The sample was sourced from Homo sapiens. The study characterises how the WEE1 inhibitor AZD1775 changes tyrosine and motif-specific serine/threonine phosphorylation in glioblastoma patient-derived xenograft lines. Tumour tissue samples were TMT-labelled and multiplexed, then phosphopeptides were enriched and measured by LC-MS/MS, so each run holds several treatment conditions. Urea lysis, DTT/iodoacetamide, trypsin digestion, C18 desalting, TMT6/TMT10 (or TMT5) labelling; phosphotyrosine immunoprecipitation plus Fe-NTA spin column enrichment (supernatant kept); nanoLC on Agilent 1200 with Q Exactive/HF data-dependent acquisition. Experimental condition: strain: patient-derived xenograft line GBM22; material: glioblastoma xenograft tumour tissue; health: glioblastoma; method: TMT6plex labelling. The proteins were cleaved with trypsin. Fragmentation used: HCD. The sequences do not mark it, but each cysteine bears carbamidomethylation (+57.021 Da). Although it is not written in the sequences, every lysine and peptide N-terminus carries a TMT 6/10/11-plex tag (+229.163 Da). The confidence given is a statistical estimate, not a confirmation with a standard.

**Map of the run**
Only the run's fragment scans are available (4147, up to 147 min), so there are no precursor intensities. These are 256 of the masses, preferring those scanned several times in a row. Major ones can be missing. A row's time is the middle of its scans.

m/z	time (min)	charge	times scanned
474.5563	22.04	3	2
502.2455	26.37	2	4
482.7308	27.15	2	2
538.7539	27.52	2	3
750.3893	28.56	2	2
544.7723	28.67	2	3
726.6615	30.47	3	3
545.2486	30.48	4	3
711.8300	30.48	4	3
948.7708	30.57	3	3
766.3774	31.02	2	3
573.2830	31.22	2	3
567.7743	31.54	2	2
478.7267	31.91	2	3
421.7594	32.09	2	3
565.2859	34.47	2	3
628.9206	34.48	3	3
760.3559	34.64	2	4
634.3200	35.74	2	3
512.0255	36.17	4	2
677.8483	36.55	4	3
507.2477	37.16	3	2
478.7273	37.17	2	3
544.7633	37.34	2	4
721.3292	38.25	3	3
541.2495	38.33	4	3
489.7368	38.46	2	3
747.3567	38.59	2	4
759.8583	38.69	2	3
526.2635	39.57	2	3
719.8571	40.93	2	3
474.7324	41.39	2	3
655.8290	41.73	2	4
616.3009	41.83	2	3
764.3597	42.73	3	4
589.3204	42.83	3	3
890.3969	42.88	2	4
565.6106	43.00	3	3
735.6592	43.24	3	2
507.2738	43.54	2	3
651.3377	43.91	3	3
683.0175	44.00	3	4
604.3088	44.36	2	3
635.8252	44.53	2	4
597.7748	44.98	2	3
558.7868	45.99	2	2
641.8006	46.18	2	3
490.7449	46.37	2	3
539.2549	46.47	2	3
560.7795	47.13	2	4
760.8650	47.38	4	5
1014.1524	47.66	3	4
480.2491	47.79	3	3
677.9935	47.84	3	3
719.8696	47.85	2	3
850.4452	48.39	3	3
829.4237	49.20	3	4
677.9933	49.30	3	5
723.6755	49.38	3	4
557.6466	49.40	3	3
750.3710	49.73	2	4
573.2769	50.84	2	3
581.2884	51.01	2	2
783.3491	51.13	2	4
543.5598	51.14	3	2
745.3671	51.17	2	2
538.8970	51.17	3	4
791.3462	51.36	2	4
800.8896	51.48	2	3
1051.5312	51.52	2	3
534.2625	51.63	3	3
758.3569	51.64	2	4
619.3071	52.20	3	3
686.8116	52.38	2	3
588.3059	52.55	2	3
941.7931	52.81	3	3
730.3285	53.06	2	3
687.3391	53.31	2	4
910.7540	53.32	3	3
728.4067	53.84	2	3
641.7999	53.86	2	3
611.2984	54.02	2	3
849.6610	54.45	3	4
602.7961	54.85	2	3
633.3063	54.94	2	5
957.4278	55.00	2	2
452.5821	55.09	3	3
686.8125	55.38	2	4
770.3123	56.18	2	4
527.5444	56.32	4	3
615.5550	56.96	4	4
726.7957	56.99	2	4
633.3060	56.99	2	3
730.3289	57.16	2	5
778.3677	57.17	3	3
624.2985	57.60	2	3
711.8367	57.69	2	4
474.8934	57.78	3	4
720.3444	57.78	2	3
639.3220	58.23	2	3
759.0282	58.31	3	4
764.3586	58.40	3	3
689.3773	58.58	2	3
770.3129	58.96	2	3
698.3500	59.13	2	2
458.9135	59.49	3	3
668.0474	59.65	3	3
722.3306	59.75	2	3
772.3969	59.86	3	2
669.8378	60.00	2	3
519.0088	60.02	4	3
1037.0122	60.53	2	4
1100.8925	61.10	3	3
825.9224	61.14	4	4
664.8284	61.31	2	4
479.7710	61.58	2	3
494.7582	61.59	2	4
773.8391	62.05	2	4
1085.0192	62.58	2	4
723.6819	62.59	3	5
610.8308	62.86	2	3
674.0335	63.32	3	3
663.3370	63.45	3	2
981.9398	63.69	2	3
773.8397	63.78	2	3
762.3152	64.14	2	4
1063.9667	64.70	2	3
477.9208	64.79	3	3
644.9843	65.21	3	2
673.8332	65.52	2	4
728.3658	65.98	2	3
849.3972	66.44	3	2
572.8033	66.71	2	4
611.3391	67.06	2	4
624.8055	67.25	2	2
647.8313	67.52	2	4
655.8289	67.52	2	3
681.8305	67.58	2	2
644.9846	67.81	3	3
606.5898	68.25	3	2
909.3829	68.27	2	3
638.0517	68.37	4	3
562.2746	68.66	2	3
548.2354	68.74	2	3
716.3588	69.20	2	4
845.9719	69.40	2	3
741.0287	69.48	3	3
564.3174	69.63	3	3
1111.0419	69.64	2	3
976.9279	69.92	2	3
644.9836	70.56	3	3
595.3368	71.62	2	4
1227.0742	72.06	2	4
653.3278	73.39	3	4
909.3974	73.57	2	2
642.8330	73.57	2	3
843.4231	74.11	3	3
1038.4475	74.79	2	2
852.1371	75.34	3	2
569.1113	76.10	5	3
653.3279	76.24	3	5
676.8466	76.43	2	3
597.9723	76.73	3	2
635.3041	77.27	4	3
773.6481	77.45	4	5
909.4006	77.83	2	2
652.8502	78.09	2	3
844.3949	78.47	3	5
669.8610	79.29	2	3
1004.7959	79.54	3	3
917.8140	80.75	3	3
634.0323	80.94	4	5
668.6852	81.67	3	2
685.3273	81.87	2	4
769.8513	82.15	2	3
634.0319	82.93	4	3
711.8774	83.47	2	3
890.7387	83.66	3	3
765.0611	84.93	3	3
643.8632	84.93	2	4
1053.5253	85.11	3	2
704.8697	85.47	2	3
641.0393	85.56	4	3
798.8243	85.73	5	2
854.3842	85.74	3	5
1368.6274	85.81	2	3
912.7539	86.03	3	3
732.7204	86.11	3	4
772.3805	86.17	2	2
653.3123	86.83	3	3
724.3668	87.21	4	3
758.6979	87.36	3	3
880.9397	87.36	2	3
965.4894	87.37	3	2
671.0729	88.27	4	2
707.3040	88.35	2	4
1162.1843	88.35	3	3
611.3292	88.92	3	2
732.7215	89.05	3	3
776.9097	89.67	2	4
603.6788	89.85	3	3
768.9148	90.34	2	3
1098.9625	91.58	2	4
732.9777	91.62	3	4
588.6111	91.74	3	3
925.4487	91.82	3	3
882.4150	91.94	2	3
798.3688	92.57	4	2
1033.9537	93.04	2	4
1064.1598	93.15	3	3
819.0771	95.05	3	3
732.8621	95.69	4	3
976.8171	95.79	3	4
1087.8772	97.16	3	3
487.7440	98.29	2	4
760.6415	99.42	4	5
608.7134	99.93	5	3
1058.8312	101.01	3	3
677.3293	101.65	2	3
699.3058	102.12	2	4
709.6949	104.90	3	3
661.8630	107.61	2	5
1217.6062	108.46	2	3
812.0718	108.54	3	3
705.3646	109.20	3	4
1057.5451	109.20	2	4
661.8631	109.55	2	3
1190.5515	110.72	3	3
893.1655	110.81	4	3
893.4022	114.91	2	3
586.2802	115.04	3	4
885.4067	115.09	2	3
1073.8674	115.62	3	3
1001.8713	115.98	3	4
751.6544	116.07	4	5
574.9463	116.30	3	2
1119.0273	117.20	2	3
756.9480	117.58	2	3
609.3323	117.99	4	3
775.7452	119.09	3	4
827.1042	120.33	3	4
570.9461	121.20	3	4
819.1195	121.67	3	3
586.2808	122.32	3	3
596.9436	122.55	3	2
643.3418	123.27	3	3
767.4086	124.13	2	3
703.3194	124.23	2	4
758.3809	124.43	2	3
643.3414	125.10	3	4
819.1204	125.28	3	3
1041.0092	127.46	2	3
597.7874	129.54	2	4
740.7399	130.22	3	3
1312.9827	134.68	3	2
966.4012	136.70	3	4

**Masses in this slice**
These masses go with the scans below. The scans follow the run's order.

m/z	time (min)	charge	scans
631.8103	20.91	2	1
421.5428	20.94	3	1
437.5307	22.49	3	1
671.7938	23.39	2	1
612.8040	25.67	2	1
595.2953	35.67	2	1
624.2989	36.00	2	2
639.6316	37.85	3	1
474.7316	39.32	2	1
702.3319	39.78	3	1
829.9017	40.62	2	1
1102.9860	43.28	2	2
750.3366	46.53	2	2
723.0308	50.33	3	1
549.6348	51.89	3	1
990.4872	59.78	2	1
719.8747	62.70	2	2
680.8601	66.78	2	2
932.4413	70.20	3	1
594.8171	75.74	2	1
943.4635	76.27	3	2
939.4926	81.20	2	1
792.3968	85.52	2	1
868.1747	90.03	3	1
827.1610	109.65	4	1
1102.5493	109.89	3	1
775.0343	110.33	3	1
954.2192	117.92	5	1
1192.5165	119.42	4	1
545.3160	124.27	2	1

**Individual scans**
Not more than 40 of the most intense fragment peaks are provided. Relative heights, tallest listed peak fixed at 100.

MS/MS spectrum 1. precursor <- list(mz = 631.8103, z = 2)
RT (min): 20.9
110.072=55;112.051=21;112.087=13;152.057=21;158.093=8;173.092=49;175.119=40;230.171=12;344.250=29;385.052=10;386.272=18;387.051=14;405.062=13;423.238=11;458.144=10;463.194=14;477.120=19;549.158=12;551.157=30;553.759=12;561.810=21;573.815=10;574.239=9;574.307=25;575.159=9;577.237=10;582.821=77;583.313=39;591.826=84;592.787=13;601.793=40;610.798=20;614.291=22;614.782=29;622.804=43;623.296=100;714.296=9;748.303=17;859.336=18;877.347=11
Fragment assignments: 175.12 is y1 +R; 574.24 is y4 +VGY(+79.97); 748.30 is y6 +SS; 877.35 is y7 +E; 386.27 is b1 +R; 423.24 is b6++; 158.09 is y1-NH3; 458.14 is y3-NH3; 859.34 is y7-H2O; 582.82 is prec-H3PO4++; 622.80 is prec-H2O++; 623.30 is prec-NH3++; 112.09 is immonium R-NH3; 230.17 is cleaved tag
Potential peptides:
#1 RESSVGY(+79.97)R, probability 0.99

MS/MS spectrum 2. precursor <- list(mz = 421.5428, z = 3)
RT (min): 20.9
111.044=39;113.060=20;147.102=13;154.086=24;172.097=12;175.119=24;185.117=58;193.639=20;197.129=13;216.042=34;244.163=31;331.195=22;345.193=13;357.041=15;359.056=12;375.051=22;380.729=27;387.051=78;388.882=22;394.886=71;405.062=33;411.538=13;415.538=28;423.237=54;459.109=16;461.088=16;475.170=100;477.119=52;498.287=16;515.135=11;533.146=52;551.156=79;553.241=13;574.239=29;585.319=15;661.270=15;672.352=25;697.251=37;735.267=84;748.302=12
The same neutral mass as scan 1, at another charge and at about the same time. Recurring here: that scan's b6++, y1, y4 and y6.
Fragment assignments: 175.12 is y1 +R; 475.17 is y3 +GY(+79.97); 574.24 is y4 +V; 661.27 is y5 +S; 748.30 is y6 +S; 193.64 is b1++ +R; 345.19 is b4++ +ESS; 423.24 is b6++ +VG; 498.29 is b2-NH3; 585.32 is b3-NH3; 672.35 is b4-NH3; 388.88 is prec-H3PO4+++; 415.54 is prec-H2O+++; 216.04 is immonium Y(ph)
Potential peptides:
#1 RESSVGY(+79.97)R, probability 0.99

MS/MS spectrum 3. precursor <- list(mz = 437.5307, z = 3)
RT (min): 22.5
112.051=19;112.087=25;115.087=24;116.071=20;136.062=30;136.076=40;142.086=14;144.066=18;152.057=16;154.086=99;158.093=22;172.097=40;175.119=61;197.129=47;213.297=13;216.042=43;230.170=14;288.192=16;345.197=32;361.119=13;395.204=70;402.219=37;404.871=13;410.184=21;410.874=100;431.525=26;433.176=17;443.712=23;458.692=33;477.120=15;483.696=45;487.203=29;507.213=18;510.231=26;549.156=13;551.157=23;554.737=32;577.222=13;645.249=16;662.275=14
Fragment assignments: 175.12 is y1 +R; 395.20 is y3 +GY; 510.23 is y4 +D; 483.70 is y7++ +GY(+79.97)R; 345.20 is b1 +D; 402.22 is b2 +G; 645.25 is b3 +Y(+79.97); 458.69 is b5++ +RD; 487.20 is b6++ +G; 158.09 is y1-NH3; 404.87 is prec-H3PO4+++; 431.53 is prec-H2O+++; 112.09 is immonium R-NH3; 136.08 is immonium Y; 216.04 is immonium Y(ph); 230.17 is cleaved tag
Potential peptides:
#1 DGY(+79.97)RDGYR, probability 0.99

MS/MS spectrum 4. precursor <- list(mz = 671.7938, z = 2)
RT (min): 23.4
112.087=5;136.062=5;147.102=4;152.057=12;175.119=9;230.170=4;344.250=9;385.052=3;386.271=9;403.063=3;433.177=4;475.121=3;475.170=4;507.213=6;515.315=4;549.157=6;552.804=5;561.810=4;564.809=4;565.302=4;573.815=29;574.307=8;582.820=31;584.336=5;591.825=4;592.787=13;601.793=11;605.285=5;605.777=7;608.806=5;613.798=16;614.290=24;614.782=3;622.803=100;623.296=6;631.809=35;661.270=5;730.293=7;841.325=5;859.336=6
Compared with scan 2, the neutral mass is about 79.97 Da heavier. Shared peaks include that scan's y1, y3 and y5.
Fragment assignments: 175.12 is y1 +R; 475.17 is y3 +GY(+79.97); 661.27 is y5 +SV; 386.27 is b1 +R; 515.32 is b2 +E; 730.29 is y6-H3PO4; 859.34 is y7-H3PO4; 584.34 is b3-H3PO4; 622.80 is prec-H3PO4++; 112.09 is immonium R-NH3; 230.17 is cleaved tag
Potential peptides:
#1 RES(+79.97)SVGY(+79.97)R, probability 0.98

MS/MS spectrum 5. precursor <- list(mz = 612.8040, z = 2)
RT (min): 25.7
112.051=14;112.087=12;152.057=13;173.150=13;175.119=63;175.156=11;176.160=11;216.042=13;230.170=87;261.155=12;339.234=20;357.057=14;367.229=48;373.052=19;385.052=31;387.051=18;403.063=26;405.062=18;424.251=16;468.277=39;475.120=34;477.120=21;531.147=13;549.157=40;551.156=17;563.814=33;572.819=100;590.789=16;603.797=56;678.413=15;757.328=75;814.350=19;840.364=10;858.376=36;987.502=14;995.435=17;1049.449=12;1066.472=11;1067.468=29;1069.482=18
Fragment assignments: 175.12 is y1 +R; 757.33 is y5; 858.38 is y6 +T; 367.23 is b1 +H; 468.28 is b2 +T; 678.41 is b4 +PL; 840.36 is y6-H2O; 339.23 is a1; 563.81 is prec-H3PO4++; 603.80 is prec-H2O++; 112.09 is immonium R-NH3; 216.04 is immonium Y(ph); 230.17 is cleaved tag
Potential peptides:
#1 HTPLY(+79.97)ER, probability 0.99

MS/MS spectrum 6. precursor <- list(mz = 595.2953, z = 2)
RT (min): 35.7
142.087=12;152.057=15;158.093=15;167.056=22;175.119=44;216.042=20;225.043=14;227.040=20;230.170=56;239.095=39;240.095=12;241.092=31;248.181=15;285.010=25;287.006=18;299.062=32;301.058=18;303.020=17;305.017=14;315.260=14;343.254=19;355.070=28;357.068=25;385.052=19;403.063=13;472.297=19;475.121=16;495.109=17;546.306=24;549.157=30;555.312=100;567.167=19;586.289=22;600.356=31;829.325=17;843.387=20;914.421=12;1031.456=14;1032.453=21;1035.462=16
Fragment assignments: 175.12 is y1 +R; 343.25 is b1 +I; 472.30 is b2 +E; 600.36 is b3 +Q; 843.39 is b4 +Y(+79.97); 914.42 is b5 +A; 158.09 is y1-NH3; 829.33 is y6-H2O; 315.26 is a1; 546.31 is prec-H3PO4++; 586.29 is prec-H2O++; 216.04 is immonium Y(ph); 230.17 is cleaved tag
Potential peptides:
#1 IEQY(+79.97)ATR, probability 0.99

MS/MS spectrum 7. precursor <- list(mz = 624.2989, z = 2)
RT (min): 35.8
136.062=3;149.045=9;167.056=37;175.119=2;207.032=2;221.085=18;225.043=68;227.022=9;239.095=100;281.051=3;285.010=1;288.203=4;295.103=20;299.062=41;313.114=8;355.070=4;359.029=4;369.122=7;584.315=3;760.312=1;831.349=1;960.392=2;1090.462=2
Fragment assignments: 175.12 is y1 +R; 288.20 is y2 +L; 760.31 is b4; 831.35 is b5 +A; 960.39 is b6 +E
Potential peptides:
#1 Y(+79.97)SEAAELR, probability 0.80
#2 YS(+79.97)EAAELR, probability 0.10

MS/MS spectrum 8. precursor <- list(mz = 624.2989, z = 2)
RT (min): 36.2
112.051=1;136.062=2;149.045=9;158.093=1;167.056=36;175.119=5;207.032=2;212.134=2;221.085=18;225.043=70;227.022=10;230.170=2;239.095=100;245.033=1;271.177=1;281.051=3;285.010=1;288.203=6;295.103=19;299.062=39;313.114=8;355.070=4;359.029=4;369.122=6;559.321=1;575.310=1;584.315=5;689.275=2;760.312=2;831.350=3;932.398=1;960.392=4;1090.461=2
Fragment assignments: 175.12 is y1 +R; 288.20 is y2 +L; 559.32 is y5 +AAE; 689.28 is b3 +Y(+79.97)SE; 760.31 is b4 +A; 831.35 is b5 +A; 960.39 is b6 +E; 158.09 is y1-NH3; 271.18 is y2-NH3; 932.40 is a6; 575.31 is prec-H3PO4++; 230.17 is cleaved tag
Potential peptides:
#1 Y(+79.97)SEAAELR, probability 0.85

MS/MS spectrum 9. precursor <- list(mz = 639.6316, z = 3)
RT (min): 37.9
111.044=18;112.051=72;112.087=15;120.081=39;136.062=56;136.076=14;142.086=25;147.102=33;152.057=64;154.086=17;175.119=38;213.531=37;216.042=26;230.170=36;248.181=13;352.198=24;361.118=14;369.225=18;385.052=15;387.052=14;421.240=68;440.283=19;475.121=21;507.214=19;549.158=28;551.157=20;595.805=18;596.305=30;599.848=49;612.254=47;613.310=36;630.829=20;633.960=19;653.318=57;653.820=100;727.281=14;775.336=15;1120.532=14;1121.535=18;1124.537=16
Fragment assignments: 175.12 is y1 +R; 369.23 is y3 +PP; 612.25 is y4 +Y(+79.97); 727.28 is y5 +D; 421.24 is b6++; 595.81 is b9++ +SFD; 653.32 is b10++ +D; 352.20 is y3-NH3; 440.28 is b2-NH3; 633.96 is prec-NH3+++; 112.09 is immonium R-NH3; 120.08 is immonium F; 136.08 is immonium Y; 216.04 is immonium Y(ph); 230.17 is cleaved tag
Potential peptides:
#1 ARPATDSFDDY(+79.97)PPR, probability 0.90

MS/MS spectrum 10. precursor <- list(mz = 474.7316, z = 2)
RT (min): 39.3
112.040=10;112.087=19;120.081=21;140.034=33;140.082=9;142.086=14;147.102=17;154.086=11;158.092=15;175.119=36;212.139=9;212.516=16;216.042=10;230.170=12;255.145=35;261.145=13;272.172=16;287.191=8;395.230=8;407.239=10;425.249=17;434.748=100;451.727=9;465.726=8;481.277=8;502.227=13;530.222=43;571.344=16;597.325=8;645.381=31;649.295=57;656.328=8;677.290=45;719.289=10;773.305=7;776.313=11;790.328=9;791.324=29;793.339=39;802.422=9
Fragment assignments: no ion series assigned
Potential peptides: no reliable match

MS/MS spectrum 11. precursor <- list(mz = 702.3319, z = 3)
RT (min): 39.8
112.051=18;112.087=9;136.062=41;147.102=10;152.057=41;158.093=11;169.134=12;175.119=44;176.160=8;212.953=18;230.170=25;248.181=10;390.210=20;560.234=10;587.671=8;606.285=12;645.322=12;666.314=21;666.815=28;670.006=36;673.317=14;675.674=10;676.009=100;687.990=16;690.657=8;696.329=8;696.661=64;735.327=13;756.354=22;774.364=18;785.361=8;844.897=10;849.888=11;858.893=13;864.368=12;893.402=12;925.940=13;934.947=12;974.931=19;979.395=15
Fragment assignments: 175.12 is y1 +R; 390.21 is y3 +SQ; 606.29 is y5 +SE; 735.33 is y6 +E; 864.37 is y7 +E; 979.40 is y8 +D; 666.31 is y11++ +PVR; 560.23 is b2 +SY(+79.97); 673.32 is b3 +L; 774.36 is b4 +T; 158.09 is y1-NH3; 756.35 is b4-H2O; 785.36 is b11-NH3++; 893.40 is b13-NH3++; 645.32 is a3; 696.33 is prec-H2O+++; 696.66 is prec-NH3+++; 112.09 is immonium R-NH3; 230.17 is cleaved tag; 666.82 is y11++ isotope
Potential peptides:
#1 SY(+79.97)LTPVRDEESESQR, probability 0.98

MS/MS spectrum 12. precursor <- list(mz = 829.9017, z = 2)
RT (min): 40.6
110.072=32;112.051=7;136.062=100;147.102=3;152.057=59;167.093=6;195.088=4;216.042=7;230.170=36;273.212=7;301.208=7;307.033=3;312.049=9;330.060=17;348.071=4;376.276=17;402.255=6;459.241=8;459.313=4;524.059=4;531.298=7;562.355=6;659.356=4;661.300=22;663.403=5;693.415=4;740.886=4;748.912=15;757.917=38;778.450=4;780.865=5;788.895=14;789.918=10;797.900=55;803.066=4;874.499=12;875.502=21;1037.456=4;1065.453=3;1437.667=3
Fragment assignments: 376.28 is y1 +K; 301.21 is b1 +A; 402.26 is b2 +T; 531.30 is b3 +E; 659.36 is b4 +Q; 1065.45 is b6 +Y(+79.97)Y; 459.31 is y2-CH4SO; 693.42 is y4-CH4SO; 273.21 is a1; 1037.46 is a6; 797.90 is prec-CH4SO++; 216.04 is immonium Y(ph); 230.17 is cleaved tag
Potential peptides:
#1 ATEQY(+79.97)YAM(+15.99)K, probability 0.45
#2 ATEQYY(+79.97)AM(+15.99)K, probability 0.45

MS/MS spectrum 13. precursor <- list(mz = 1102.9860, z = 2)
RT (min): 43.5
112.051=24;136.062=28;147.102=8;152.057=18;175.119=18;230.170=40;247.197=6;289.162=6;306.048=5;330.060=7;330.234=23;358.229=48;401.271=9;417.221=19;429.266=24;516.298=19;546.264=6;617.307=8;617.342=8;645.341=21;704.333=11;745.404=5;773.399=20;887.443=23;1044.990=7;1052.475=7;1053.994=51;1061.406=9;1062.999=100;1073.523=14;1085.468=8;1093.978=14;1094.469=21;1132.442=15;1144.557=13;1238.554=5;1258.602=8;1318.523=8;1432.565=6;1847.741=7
Fragment assignments: 175.12 is y1 +R; 289.16 is y2 +N; 417.22 is y3 +Q; 546.26 is y4 +E; 617.31 is y5 +A; 704.33 is y6 +S; 1061.41 is y8 +NY(+79.97); 1132.44 is y9 +A; 1318.52 is y10 +W; 1432.57 is y11 +N; 1847.74 is y15; 358.23 is b1 +Q; 429.27 is b2 +A; 516.30 is b3 +S; 645.34 is b4 +E; 773.40 is b5 +Q; 887.44 is b6 +N; 1073.52 is b7 +W; 1144.56 is b8 +A; 1258.60 is b9 +N; 330.23 is a1; 401.27 is a2; 617.34 is a4; 745.40 is a5; 1053.99 is prec-H3PO4++; 1093.98 is prec-H2O++; 1094.47 is prec-NH3++; 230.17 is cleaved tag
Potential peptides:
#1 QASEQNWANY(+79.97)SAEQNR, probability 0.99

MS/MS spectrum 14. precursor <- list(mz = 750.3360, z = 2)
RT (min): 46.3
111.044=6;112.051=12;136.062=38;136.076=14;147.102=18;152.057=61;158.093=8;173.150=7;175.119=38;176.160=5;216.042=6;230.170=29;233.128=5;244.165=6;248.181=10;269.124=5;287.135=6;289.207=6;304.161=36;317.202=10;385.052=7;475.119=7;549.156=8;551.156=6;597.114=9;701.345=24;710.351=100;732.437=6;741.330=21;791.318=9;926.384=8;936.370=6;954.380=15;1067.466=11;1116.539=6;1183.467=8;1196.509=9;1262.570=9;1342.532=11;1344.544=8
Fragment assignments: 175.12 is y1 +R; 304.16 is y2 +E; 1183.47 is y9; 317.20 is b1 +S; 791.32 is b5; 954.38 is b6 +Y; 1067.47 is b7 +L; 1196.51 is b8 +E; 158.09 is y1-NH3; 287.14 is y2-NH3; 936.37 is b6-H2O; 289.21 is a1; 926.38 is a6; 701.35 is prec-H3PO4++; 741.33 is prec-H2O++; 475.12 is int(GSY(+79.97)S); 136.08 is immonium Y; 216.04 is immonium Y(ph); 230.17 is cleaved tag
Potential peptides:
#1 SGSY(+79.97)SYLEER, probability 0.95

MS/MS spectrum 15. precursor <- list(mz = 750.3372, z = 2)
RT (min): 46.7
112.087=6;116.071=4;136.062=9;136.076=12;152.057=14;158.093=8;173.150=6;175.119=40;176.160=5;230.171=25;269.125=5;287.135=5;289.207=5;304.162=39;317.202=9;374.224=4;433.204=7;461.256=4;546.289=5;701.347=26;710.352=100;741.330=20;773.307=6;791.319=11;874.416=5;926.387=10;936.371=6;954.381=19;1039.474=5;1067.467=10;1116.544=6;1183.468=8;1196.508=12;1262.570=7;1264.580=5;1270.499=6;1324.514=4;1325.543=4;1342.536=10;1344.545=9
Same precursor as scan 14 and at about the same time. Recurring here: that scan's b1, b5, b6, b7, b8, y1, y2 and y9.
Fragment assignments: 175.12 is y1 +R; 304.16 is y2 +E; 433.20 is y3 +E; 546.29 is y4 +L; 1183.47 is y9; 317.20 is b1 +S; 374.22 is b2 +G; 461.26 is b3 +S; 791.32 is b5 +Y(+79.97)S; 954.38 is b6 +Y; 1067.47 is b7 +L; 1196.51 is b8 +E; 1325.54 is b9 +E; 158.09 is y1-NH3; 287.14 is y2-NH3; 773.31 is b5-H2O; 936.37 is b6-H2O; 289.21 is a1; 926.39 is a6; 1039.47 is a7; 701.35 is prec-H3PO4++; 741.33 is prec-H2O++; 112.09 is immonium R-NH3; 136.08 is immonium Y; 230.17 is cleaved tag
Potential peptides:
#1 SGSY(+79.97)SYLEER, probability 0.99

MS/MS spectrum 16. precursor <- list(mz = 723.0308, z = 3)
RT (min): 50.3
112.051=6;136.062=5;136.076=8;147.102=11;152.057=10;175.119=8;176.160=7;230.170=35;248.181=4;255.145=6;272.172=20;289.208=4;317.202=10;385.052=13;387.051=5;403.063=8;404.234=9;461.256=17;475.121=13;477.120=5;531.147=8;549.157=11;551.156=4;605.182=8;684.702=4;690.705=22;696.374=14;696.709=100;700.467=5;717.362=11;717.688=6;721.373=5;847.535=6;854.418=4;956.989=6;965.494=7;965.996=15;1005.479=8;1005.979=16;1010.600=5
Fragment assignments: 175.12 is y1 +R; 272.17 is y2 +P; 700.47 is y4 +AK; 847.54 is y5 +F; 1010.60 is y6 +Y; 317.20 is b1 +S; 404.23 is b2 +S; 461.26 is b3 +G; 255.15 is y2-NH3; 289.21 is a1; 136.08 is immonium Y; 230.17 is cleaved tag
Potential peptides:
#1 SSGPY(+79.97)GGGGQYFAKPR, probability 0.75
#2 SSGPYGGGGQY(+79.97)FAKPR, probability 0.20

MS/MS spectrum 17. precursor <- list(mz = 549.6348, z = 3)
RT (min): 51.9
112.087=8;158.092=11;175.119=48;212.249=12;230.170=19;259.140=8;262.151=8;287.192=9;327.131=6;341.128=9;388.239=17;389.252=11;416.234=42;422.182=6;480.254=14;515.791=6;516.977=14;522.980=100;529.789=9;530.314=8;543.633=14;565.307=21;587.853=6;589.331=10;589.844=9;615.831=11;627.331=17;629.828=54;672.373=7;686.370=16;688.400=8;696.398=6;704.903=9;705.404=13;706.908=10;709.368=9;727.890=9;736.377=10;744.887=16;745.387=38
Fragment assignments: 175.12 is y1 +R; 389.25 is y3 +LT; 589.33 is y5 +AE; 688.40 is y6 +V; 587.85 is y8++ +KE; 480.25 is b3++ +Y(+79.97)KE; 529.79 is b4++ +V; 565.31 is b5++ +A; 629.83 is b6++ +E; 686.37 is b7++ +L; 158.09 is y1-NH3; 259.14 is y2-NH3; 727.89 is b8-H2O++; 516.98 is prec-H3PO4+++; 543.63 is prec-H2O+++; 112.09 is immonium R-NH3; 230.17 is cleaved tag
Potential peptides:
#1 Y(+79.97)KEVAELTR, probability 0.99

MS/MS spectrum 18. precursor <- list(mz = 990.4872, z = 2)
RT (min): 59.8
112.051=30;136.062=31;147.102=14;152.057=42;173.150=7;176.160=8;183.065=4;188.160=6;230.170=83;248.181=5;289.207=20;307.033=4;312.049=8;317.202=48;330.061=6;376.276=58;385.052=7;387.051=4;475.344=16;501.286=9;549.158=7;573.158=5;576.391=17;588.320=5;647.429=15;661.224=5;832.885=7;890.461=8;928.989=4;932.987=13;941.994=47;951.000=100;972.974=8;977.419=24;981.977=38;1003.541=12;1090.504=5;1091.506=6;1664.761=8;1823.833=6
Fragment assignments: 376.28 is y1 +K; 475.34 is y2 +V; 576.39 is y3 +T; 647.43 is y4 +A; 890.46 is y5 +Y(+79.97); 1003.54 is y6 +L; 317.20 is b1 +S; 501.29 is b3 +PS; 588.32 is b4 +S; 977.42 is b7 +CND; 1090.50 is b8 +L; 289.21 is a1; 661.22 is int(PSSCND); 230.17 is cleaved tag; 1091.51 is b8 isotope
Potential peptides:
#1 SPSSCNDLY(+79.97)ATVK, probability 0.99

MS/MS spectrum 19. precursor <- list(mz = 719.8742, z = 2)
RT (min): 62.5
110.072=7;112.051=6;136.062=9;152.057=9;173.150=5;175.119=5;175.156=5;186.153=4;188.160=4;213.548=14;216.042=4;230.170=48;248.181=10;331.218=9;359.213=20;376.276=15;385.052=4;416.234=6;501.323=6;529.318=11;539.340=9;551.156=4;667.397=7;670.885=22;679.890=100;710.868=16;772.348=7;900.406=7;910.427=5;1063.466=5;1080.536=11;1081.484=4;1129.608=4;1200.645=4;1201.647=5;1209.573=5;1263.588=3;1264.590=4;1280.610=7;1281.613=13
Fragment assignments: 376.28 is y1 +K; 539.34 is y2 +Y; 667.40 is y3 +Q; 910.43 is y4 +Y(+79.97); 1080.54 is y6 +GL; 359.21 is b1 +E; 416.23 is b2 +G; 529.32 is b3 +L; 772.35 is b4 +Y(+79.97); 900.41 is b5 +Q; 1063.47 is b6 +Y; 331.22 is a1; 501.32 is a3; 670.89 is prec-H3PO4++; 710.87 is prec-H2O++; 216.04 is immonium Y(ph); 230.17 is cleaved tag
Potential peptides:
#1 EGLY(+79.97)QYK, probability 0.99

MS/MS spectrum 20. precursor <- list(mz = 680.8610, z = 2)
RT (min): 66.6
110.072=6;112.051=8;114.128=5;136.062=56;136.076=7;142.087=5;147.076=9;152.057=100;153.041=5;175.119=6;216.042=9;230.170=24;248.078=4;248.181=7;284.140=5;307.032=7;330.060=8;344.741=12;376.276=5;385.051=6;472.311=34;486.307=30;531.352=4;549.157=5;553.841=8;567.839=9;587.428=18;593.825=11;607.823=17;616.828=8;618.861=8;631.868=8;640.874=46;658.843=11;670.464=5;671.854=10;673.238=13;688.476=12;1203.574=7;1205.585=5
Fragment assignments: 175.12 is y1 +R; 673.24 is y5; 587.43 is b1 +K; 688.48 is b2 +T; 670.46 is b2-H2O; 631.87 is prec-H3PO4++; 671.85 is prec-H2O++; 230.17 is cleaved tag
Potential peptides:
#1 KTMGT(+79.97)ER, probability 0.90

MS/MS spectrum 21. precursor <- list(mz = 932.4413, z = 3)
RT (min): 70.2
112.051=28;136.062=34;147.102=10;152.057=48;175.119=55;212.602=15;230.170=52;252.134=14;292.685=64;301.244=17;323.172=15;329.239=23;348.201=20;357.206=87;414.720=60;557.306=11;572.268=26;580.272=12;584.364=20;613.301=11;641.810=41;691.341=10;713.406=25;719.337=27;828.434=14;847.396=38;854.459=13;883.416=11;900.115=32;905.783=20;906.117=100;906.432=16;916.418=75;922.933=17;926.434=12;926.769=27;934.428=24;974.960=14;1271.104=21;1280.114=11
Fragment assignments: 175.12 is y1 +R; 584.36 is y5; 292.69 is y5++; 713.41 is y6 +E; 357.21 is y6++; 828.43 is y7 +D; 414.72 is y7++; 613.30 is y12++; 641.81 is y13++ +G; 974.96 is y21++; 329.24 is b1 +V; 572.27 is b2 +Y(+79.97); 719.34 is b3 +F; 847.40 is b4 +Q; 934.43 is b5 +S; 348.20 is y6-H2O++; 922.93 is y20-NH3++; 916.42 is b5-H2O; 301.24 is a1; 691.34 is a3; 906.43 is a5; 926.43 is prec-H2O+++; 926.77 is prec-NH3+++; 252.13 is int(PPG); 323.17 is int(PPGA); 230.17 is cleaved tag
Potential peptides:
#1 VY(+79.97)FQSPPGAAGEGPGGADDEGPVRR, probability 0.90

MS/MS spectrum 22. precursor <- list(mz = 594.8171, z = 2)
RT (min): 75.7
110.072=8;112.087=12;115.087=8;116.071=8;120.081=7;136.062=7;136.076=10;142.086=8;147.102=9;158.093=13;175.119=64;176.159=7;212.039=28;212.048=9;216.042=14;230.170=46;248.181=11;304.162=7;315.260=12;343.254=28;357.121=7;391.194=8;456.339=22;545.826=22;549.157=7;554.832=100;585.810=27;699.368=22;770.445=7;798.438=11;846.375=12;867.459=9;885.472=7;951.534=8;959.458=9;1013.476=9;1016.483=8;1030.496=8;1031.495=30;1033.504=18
Fragment assignments: 175.12 is y1 +R; 304.16 is y2 +E; 391.19 is y3 +S; 846.38 is y6 +IY(+79.97)V; 343.25 is b1 +L; 456.34 is b2 +I; 699.37 is b3 +Y(+79.97); 798.44 is b4 +V; 885.47 is b5 +S; 158.09 is y1-NH3; 867.46 is b5-H2O; 315.26 is a1; 770.45 is a4; 545.83 is prec-H3PO4++; 585.81 is prec-H2O++; 357.12 is int(IY(+79.97)); 112.09 is immonium R-NH3; 136.08 is immonium Y; 216.04 is immonium Y(ph); 230.17 is cleaved tag
Potential peptides:
#1 LIY(+79.97)VSER, probability 0.99

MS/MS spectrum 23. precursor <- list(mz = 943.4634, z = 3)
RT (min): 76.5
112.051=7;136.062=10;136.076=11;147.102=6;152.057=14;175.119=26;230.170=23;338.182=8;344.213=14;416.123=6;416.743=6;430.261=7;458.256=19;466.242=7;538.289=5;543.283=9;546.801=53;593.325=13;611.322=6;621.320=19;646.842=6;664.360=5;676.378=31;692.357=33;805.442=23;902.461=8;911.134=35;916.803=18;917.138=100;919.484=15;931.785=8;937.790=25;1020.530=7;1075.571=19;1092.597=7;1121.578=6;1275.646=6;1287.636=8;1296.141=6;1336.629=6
Fragment assignments: 175.12 is y1 +R; 338.18 is y2 +Y; 466.24 is y3 +Q; 676.38 is y5 +PI; 416.74 is y6++ +R; 1092.60 is y8 +PY; 546.80 is y8++; 611.32 is y9++ +E; 646.84 is y10++ +A; 344.21 is b1 +N; 458.26 is b2 +N; 621.32 is b3 +Y; 692.36 is b4 +A; 805.44 is b5 +L; 919.48 is b6 +N; 1020.53 is b7 +T; 1121.58 is b8 +T; 1075.57 is y8-NH3; 538.29 is y8-NH3++; 902.46 is b6-NH3; 1275.65 is b10-H2O; 430.26 is a2; 593.33 is a3; 664.36 is a4; 937.79 is prec-NH3+++; 416.12 is int(ATY(+79.97)); 136.08 is immonium Y; 230.17 is cleaved tag
Potential peptides:
#1 NNYALNTTATY(+79.97)AEPYRPIQYR, probability 0.65
#2 NNYALNTTAT(+79.97)YAEPYRPIQYR, probability 0.30

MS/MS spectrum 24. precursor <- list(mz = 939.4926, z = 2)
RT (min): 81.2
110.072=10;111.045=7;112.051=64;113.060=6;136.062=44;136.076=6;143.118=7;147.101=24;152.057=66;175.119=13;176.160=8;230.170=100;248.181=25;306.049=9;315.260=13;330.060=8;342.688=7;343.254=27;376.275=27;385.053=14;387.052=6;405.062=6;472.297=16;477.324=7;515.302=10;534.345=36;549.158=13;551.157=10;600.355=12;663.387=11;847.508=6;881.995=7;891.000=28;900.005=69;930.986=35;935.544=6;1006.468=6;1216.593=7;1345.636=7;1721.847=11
Fragment assignments: 376.28 is y1 +K; 477.32 is y2 +T; 534.35 is y3 +G; 663.39 is y4 +E; 847.51 is y6 +AI; 343.25 is b1 +L; 472.30 is b2 +E; 600.36 is b3 +Q; 315.26 is a1; 136.08 is immonium Y; 230.17 is cleaved tag
Potential peptides:
#1 LEQY(+79.97)TSAIEGTK, probability 0.85
#2 LEQYT(+79.97)SAIEGTK, probability 0.05

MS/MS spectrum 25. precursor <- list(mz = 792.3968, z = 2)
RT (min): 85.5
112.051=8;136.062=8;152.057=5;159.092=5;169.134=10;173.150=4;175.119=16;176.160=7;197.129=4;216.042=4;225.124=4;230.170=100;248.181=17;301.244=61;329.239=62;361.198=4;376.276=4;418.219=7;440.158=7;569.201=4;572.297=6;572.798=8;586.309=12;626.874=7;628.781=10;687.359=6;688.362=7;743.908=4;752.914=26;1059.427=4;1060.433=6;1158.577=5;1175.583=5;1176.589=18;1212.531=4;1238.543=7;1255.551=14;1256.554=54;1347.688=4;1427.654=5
Fragment assignments: 175.12 is y1 +R; 361.20 is y2 +W; 418.22 is y3 +G; 586.31 is y5 +PA; 687.36 is y6 +T; 1059.43 is y8 +Y(+79.97)E; 1255.55 is y10 +PV; 329.24 is b1 +V; 301.24 is a1; 440.16 is int(PVY(+79.97)); 569.20 is int(PVY(+79.97)E); 159.09 is immonium W; 216.04 is immonium Y(ph); 230.17 is cleaved tag
Potential peptides:
#1 VPVY(+79.97)ETPAGWR, probability 0.99

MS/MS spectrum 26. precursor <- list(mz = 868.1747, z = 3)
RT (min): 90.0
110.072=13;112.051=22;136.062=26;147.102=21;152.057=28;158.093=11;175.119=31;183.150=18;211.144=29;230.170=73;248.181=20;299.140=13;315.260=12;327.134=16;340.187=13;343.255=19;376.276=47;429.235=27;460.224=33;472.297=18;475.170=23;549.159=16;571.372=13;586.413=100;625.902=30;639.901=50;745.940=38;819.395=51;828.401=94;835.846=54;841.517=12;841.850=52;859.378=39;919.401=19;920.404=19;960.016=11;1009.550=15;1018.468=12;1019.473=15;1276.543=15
Fragment assignments: 376.28 is y1 +K; 586.41 is y3 +PI; 343.26 is b1 +I; 472.30 is b2 +E; 571.37 is b6++; 639.90 is b7++ +H; 745.94 is b9++ +PD; 315.26 is a1; 110.07 is immonium H; 230.17 is cleaved tag
Potential peptides:
#1 IEIAQKHPDIY(+79.97)AVPIK, probability 0.99

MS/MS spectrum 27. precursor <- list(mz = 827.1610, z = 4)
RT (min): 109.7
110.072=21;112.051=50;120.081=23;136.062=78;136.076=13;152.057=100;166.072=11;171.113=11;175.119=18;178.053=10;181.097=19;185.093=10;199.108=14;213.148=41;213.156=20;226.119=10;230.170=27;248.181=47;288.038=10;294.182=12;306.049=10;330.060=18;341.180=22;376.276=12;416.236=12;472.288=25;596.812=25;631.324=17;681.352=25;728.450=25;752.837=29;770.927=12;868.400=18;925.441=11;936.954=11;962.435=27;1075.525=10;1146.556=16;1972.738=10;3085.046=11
Fragment assignments: 175.12 is y1 +R; 472.29 is y4 +SPL; 962.44 is y8; 1075.53 is y9 +L; 1146.56 is y10 +A; 416.24 is b2 +AD; 681.35 is b4 +HQ; 341.18 is b4++; 596.81 is b9++; 868.40 is b13++; 631.32 is b10-H2O++; 752.84 is b11-H2O++; 110.07 is immonium H; 136.08 is immonium Y; 230.17 is cleaved tag
Potential peptides:
#1 ADHQPLTEASY(+79.97)VNLPTIALCNTDSPLR, probability 0.80
#2 ADHQPLTEAS(+79.97)YVNLPTIALCNTDSPLR, probability 0.10

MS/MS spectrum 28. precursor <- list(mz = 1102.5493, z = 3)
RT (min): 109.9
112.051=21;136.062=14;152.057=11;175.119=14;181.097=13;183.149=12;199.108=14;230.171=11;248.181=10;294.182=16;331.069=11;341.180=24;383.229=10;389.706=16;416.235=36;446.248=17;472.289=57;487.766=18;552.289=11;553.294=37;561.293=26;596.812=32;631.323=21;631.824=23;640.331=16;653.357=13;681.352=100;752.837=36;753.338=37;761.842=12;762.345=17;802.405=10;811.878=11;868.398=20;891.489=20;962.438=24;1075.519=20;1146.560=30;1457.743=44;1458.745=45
Fragment assignments: 175.12 is y1 +R; 472.29 is y4 +SPL; 802.41 is y7 +NTD; 962.44 is y8 +C; 1075.52 is y9 +L; 1146.56 is y10 +A; 1457.74 is y13 +PTI; 416.24 is b2 +AD; 553.29 is b3 +H; 681.35 is b4 +Q; 341.18 is b4++; 389.71 is b5++ +P; 891.49 is b6 +L; 446.25 is b6++; 561.29 is b8++ +TE; 596.81 is b9++ +A; 640.33 is b10++ +S; 761.84 is b11++ +Y(+79.97); 868.40 is b13++ +VN; 487.77 is b7-H2O++; 552.29 is b8-H2O++; 631.32 is b10-H2O++; 752.84 is b11-H2O++; 653.36 is a4; 181.10 is int(PT-H2O); 199.11 is int(PT); 331.07 is int(SY(+79.97)); 383.23 is int(PTIA); 230.17 is cleaved tag; 631.82 is b10-H2O++ isotope; 753.34 is b11-H2O++ isotope; 762.35 is b11++ isotope; 1458.75 is y13 isotope
Potential peptides:
#1 ADHQPLTEASY(+79.97)VNLPTIALCNTDSPLR, probability 0.95

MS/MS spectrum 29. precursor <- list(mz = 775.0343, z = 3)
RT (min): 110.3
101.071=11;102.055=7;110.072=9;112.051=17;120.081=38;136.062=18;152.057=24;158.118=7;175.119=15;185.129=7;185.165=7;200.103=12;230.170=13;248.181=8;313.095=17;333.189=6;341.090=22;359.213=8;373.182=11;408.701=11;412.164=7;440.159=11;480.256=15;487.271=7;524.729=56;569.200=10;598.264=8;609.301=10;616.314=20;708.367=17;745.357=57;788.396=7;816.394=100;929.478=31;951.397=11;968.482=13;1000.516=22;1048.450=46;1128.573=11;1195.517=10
Fragment assignments: 175.12 is y1 +R; 333.19 is y3 +TG; 480.26 is y4 +F; 609.30 is y5 +E; 708.37 is y6 +V; 951.40 is y7 +Y(+79.97); 1048.45 is y8 +P; 524.73 is y8++; 1195.52 is y9 +F; 598.26 is y9++; 359.21 is b1 +E; 487.27 is b2 +Q; 616.31 is b3 +E; 745.36 is b4 +E; 816.39 is b5 +A; 929.48 is b6 +I; 1000.52 is b7 +A; 1128.57 is b8 +Q; 788.40 is a5; 185.13 is int(AI); 200.10 is int(AQ); 313.10 is int(PY(+79.97)-CO); 341.09 is int(PY(+79.97)); 440.16 is int(PY(+79.97)V); 569.20 is int(PY(+79.97)VE); 101.07 is immonium Q; 102.06 is immonium E; 120.08 is immonium F; 230.17 is cleaved tag
Potential peptides:
#1 EQEEAIAQFPY(+79.97)VEFTGR, probability 0.99

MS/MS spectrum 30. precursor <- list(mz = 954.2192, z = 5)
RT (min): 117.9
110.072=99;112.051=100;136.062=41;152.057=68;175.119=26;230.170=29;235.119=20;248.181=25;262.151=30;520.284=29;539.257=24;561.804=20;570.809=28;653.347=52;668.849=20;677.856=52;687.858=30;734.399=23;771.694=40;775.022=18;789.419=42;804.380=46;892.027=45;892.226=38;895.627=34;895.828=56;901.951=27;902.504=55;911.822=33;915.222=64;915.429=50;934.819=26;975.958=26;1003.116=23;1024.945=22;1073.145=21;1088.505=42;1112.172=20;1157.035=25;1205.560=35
Fragment assignments: 175.12 is y1 +R; 262.15 is y2 +S; 653.35 is y9++; 915.43 is y13++; 789.42 is b5; 902.50 is b6 +L; 520.28 is b7++ +H; 570.81 is b8++ +T; 677.86 is b10++ +VD; 734.40 is b11++ +L; 687.86 is y10-H3PO4++; 901.95 is y14-H3PO4++; 1088.51 is y17-H3PO4++; 1157.04 is y18-H3PO4++; 1205.56 is y19-H3PO4++; 561.80 is b8-H2O++; 668.85 is b10-H2O++; 1024.95 is b16-H3PO4++; 235.12 is int(PH); 110.07 is immonium H; 230.17 is cleaved tag
Potential peptides:
#1 SLEETLHTVDLS(+79.97)S(+79.97)DDDLPHDEEALEDS(+79.97)AEEKVEESR, probability 0.65
#2 SLEETLHT(+79.97)VDLSS(+79.97)DDDLPHDEEALEDS(+79.97)AEEKVEESR, probability 0.05
#3 SLEETLHTVDLS(+79.97)S(+79.97)DDDLPHDEEALEDSAEEKVEES(+79.97)R, probability 0.05

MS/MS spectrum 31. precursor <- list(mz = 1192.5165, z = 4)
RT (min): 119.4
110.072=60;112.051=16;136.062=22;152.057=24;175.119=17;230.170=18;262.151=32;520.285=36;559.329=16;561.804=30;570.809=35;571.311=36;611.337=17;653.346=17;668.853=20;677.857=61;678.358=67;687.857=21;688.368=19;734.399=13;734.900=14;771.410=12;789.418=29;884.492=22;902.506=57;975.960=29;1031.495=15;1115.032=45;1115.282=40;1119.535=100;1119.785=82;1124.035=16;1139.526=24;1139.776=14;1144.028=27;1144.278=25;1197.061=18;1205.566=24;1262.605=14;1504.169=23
Fragment assignments: 175.12 is y1 +R; 262.15 is y2 +S; 653.35 is y9++; 559.33 is b3 +SLE; 688.37 is b4 +E; 789.42 is b5 +T; 902.51 is b6 +L; 520.29 is b7++ +H; 570.81 is b8++ +T; 677.86 is b10++ +VD; 734.40 is b11++ +L; 687.86 is y10-H3PO4++; 1205.57 is y19-H3PO4++; 771.41 is b5-H2O; 884.49 is b6-H2O; 561.80 is b8-H2O++; 611.34 is b9-H2O++; 668.85 is b10-H2O++; 110.07 is immonium H; 230.17 is cleaved tag; 571.31 is b8++ isotope; 678.36 is b10++ isotope; 734.90 is b11++ isotope
Potential peptides:
#1 SLEETLHTVDLS(+79.97)S(+79.97)DDDLPHDEEALEDS(+79.97)AEEKVEESR, probability 0.55
#2 SLEETLHT(+79.97)VDLSS(+79.97)DDDLPHDEEALEDS(+79.97)AEEKVEESR, probability 0.05

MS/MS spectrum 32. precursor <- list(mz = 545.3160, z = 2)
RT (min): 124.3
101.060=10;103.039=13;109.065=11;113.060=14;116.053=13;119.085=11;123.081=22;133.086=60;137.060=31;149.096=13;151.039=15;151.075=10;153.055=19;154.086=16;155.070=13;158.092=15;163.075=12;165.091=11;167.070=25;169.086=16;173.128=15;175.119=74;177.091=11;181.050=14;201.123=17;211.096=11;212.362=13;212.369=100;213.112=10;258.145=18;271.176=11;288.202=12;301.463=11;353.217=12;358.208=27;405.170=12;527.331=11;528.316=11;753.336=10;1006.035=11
Fragment assignments: no ion series assigned
Potential peptides: not identified

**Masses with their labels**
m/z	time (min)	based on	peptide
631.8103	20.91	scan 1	RESSVGY(+79.97)R
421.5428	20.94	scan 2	RESSVGY(+79.97)R
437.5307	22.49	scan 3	DGY(+79.97)RDGYR
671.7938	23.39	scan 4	RES(+79.97)SVGY(+79.97)R
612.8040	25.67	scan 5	HTPLY(+79.97)ER
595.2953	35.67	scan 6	IEQY(+79.97)ATR
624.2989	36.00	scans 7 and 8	Y(+79.97)SEAAELR
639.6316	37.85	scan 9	ARPATDSFDDY(+79.97)PPR
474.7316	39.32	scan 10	unlabelled
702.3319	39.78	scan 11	SY(+79.97)LTPVRDEESESQR
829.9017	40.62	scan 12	ATEQY(+79.97)YAM(+15.99)K (site uncertain)
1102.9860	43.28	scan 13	QASEQNWANY(+79.97)SAEQNR
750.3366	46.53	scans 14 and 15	SGSY(+79.97)SYLEER
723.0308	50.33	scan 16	SSGPY(+79.97)GGGGQYFAKPR (site uncertain)
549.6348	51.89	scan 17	Y(+79.97)KEVAELTR
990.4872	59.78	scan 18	SPSSCNDLY(+79.97)ATVK
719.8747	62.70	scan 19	EGLY(+79.97)QYK
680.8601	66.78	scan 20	KTMGT(+79.97)ER
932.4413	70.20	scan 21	VY(+79.97)FQSPPGAAGEGPGGADDEGPVRR
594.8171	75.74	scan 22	LIY(+79.97)VSER
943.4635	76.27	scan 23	NNYALNTTATY(+79.97)AEPYRPIQYR (site uncertain)
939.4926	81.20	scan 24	LEQY(+79.97)TSAIEGTK (site uncertain)
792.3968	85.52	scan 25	VPVY(+79.97)ETPAGWR
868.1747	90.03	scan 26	IEIAQKHPDIY(+79.97)AVPIK
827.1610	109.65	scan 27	ADHQPLTEASY(+79.97)VNLPTIALCNTDSPLR (site uncertain)
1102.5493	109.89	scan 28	ADHQPLTEASY(+79.97)VNLPTIALCNTDSPLR
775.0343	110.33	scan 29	EQEEAIAQFPY(+79.97)VEFTGR
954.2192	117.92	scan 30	SLEETLHTVDLS(+79.97)S(+79.97)DDDLPHDEEALEDS(+79.97)AEEKVEESR (uncertain)
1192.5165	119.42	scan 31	SLEETLHTVDLS(+79.97)S(+79.97)DDDLPHDEEALEDS(+79.97)AEEKVEESR (uncertain)
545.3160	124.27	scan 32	unlabelled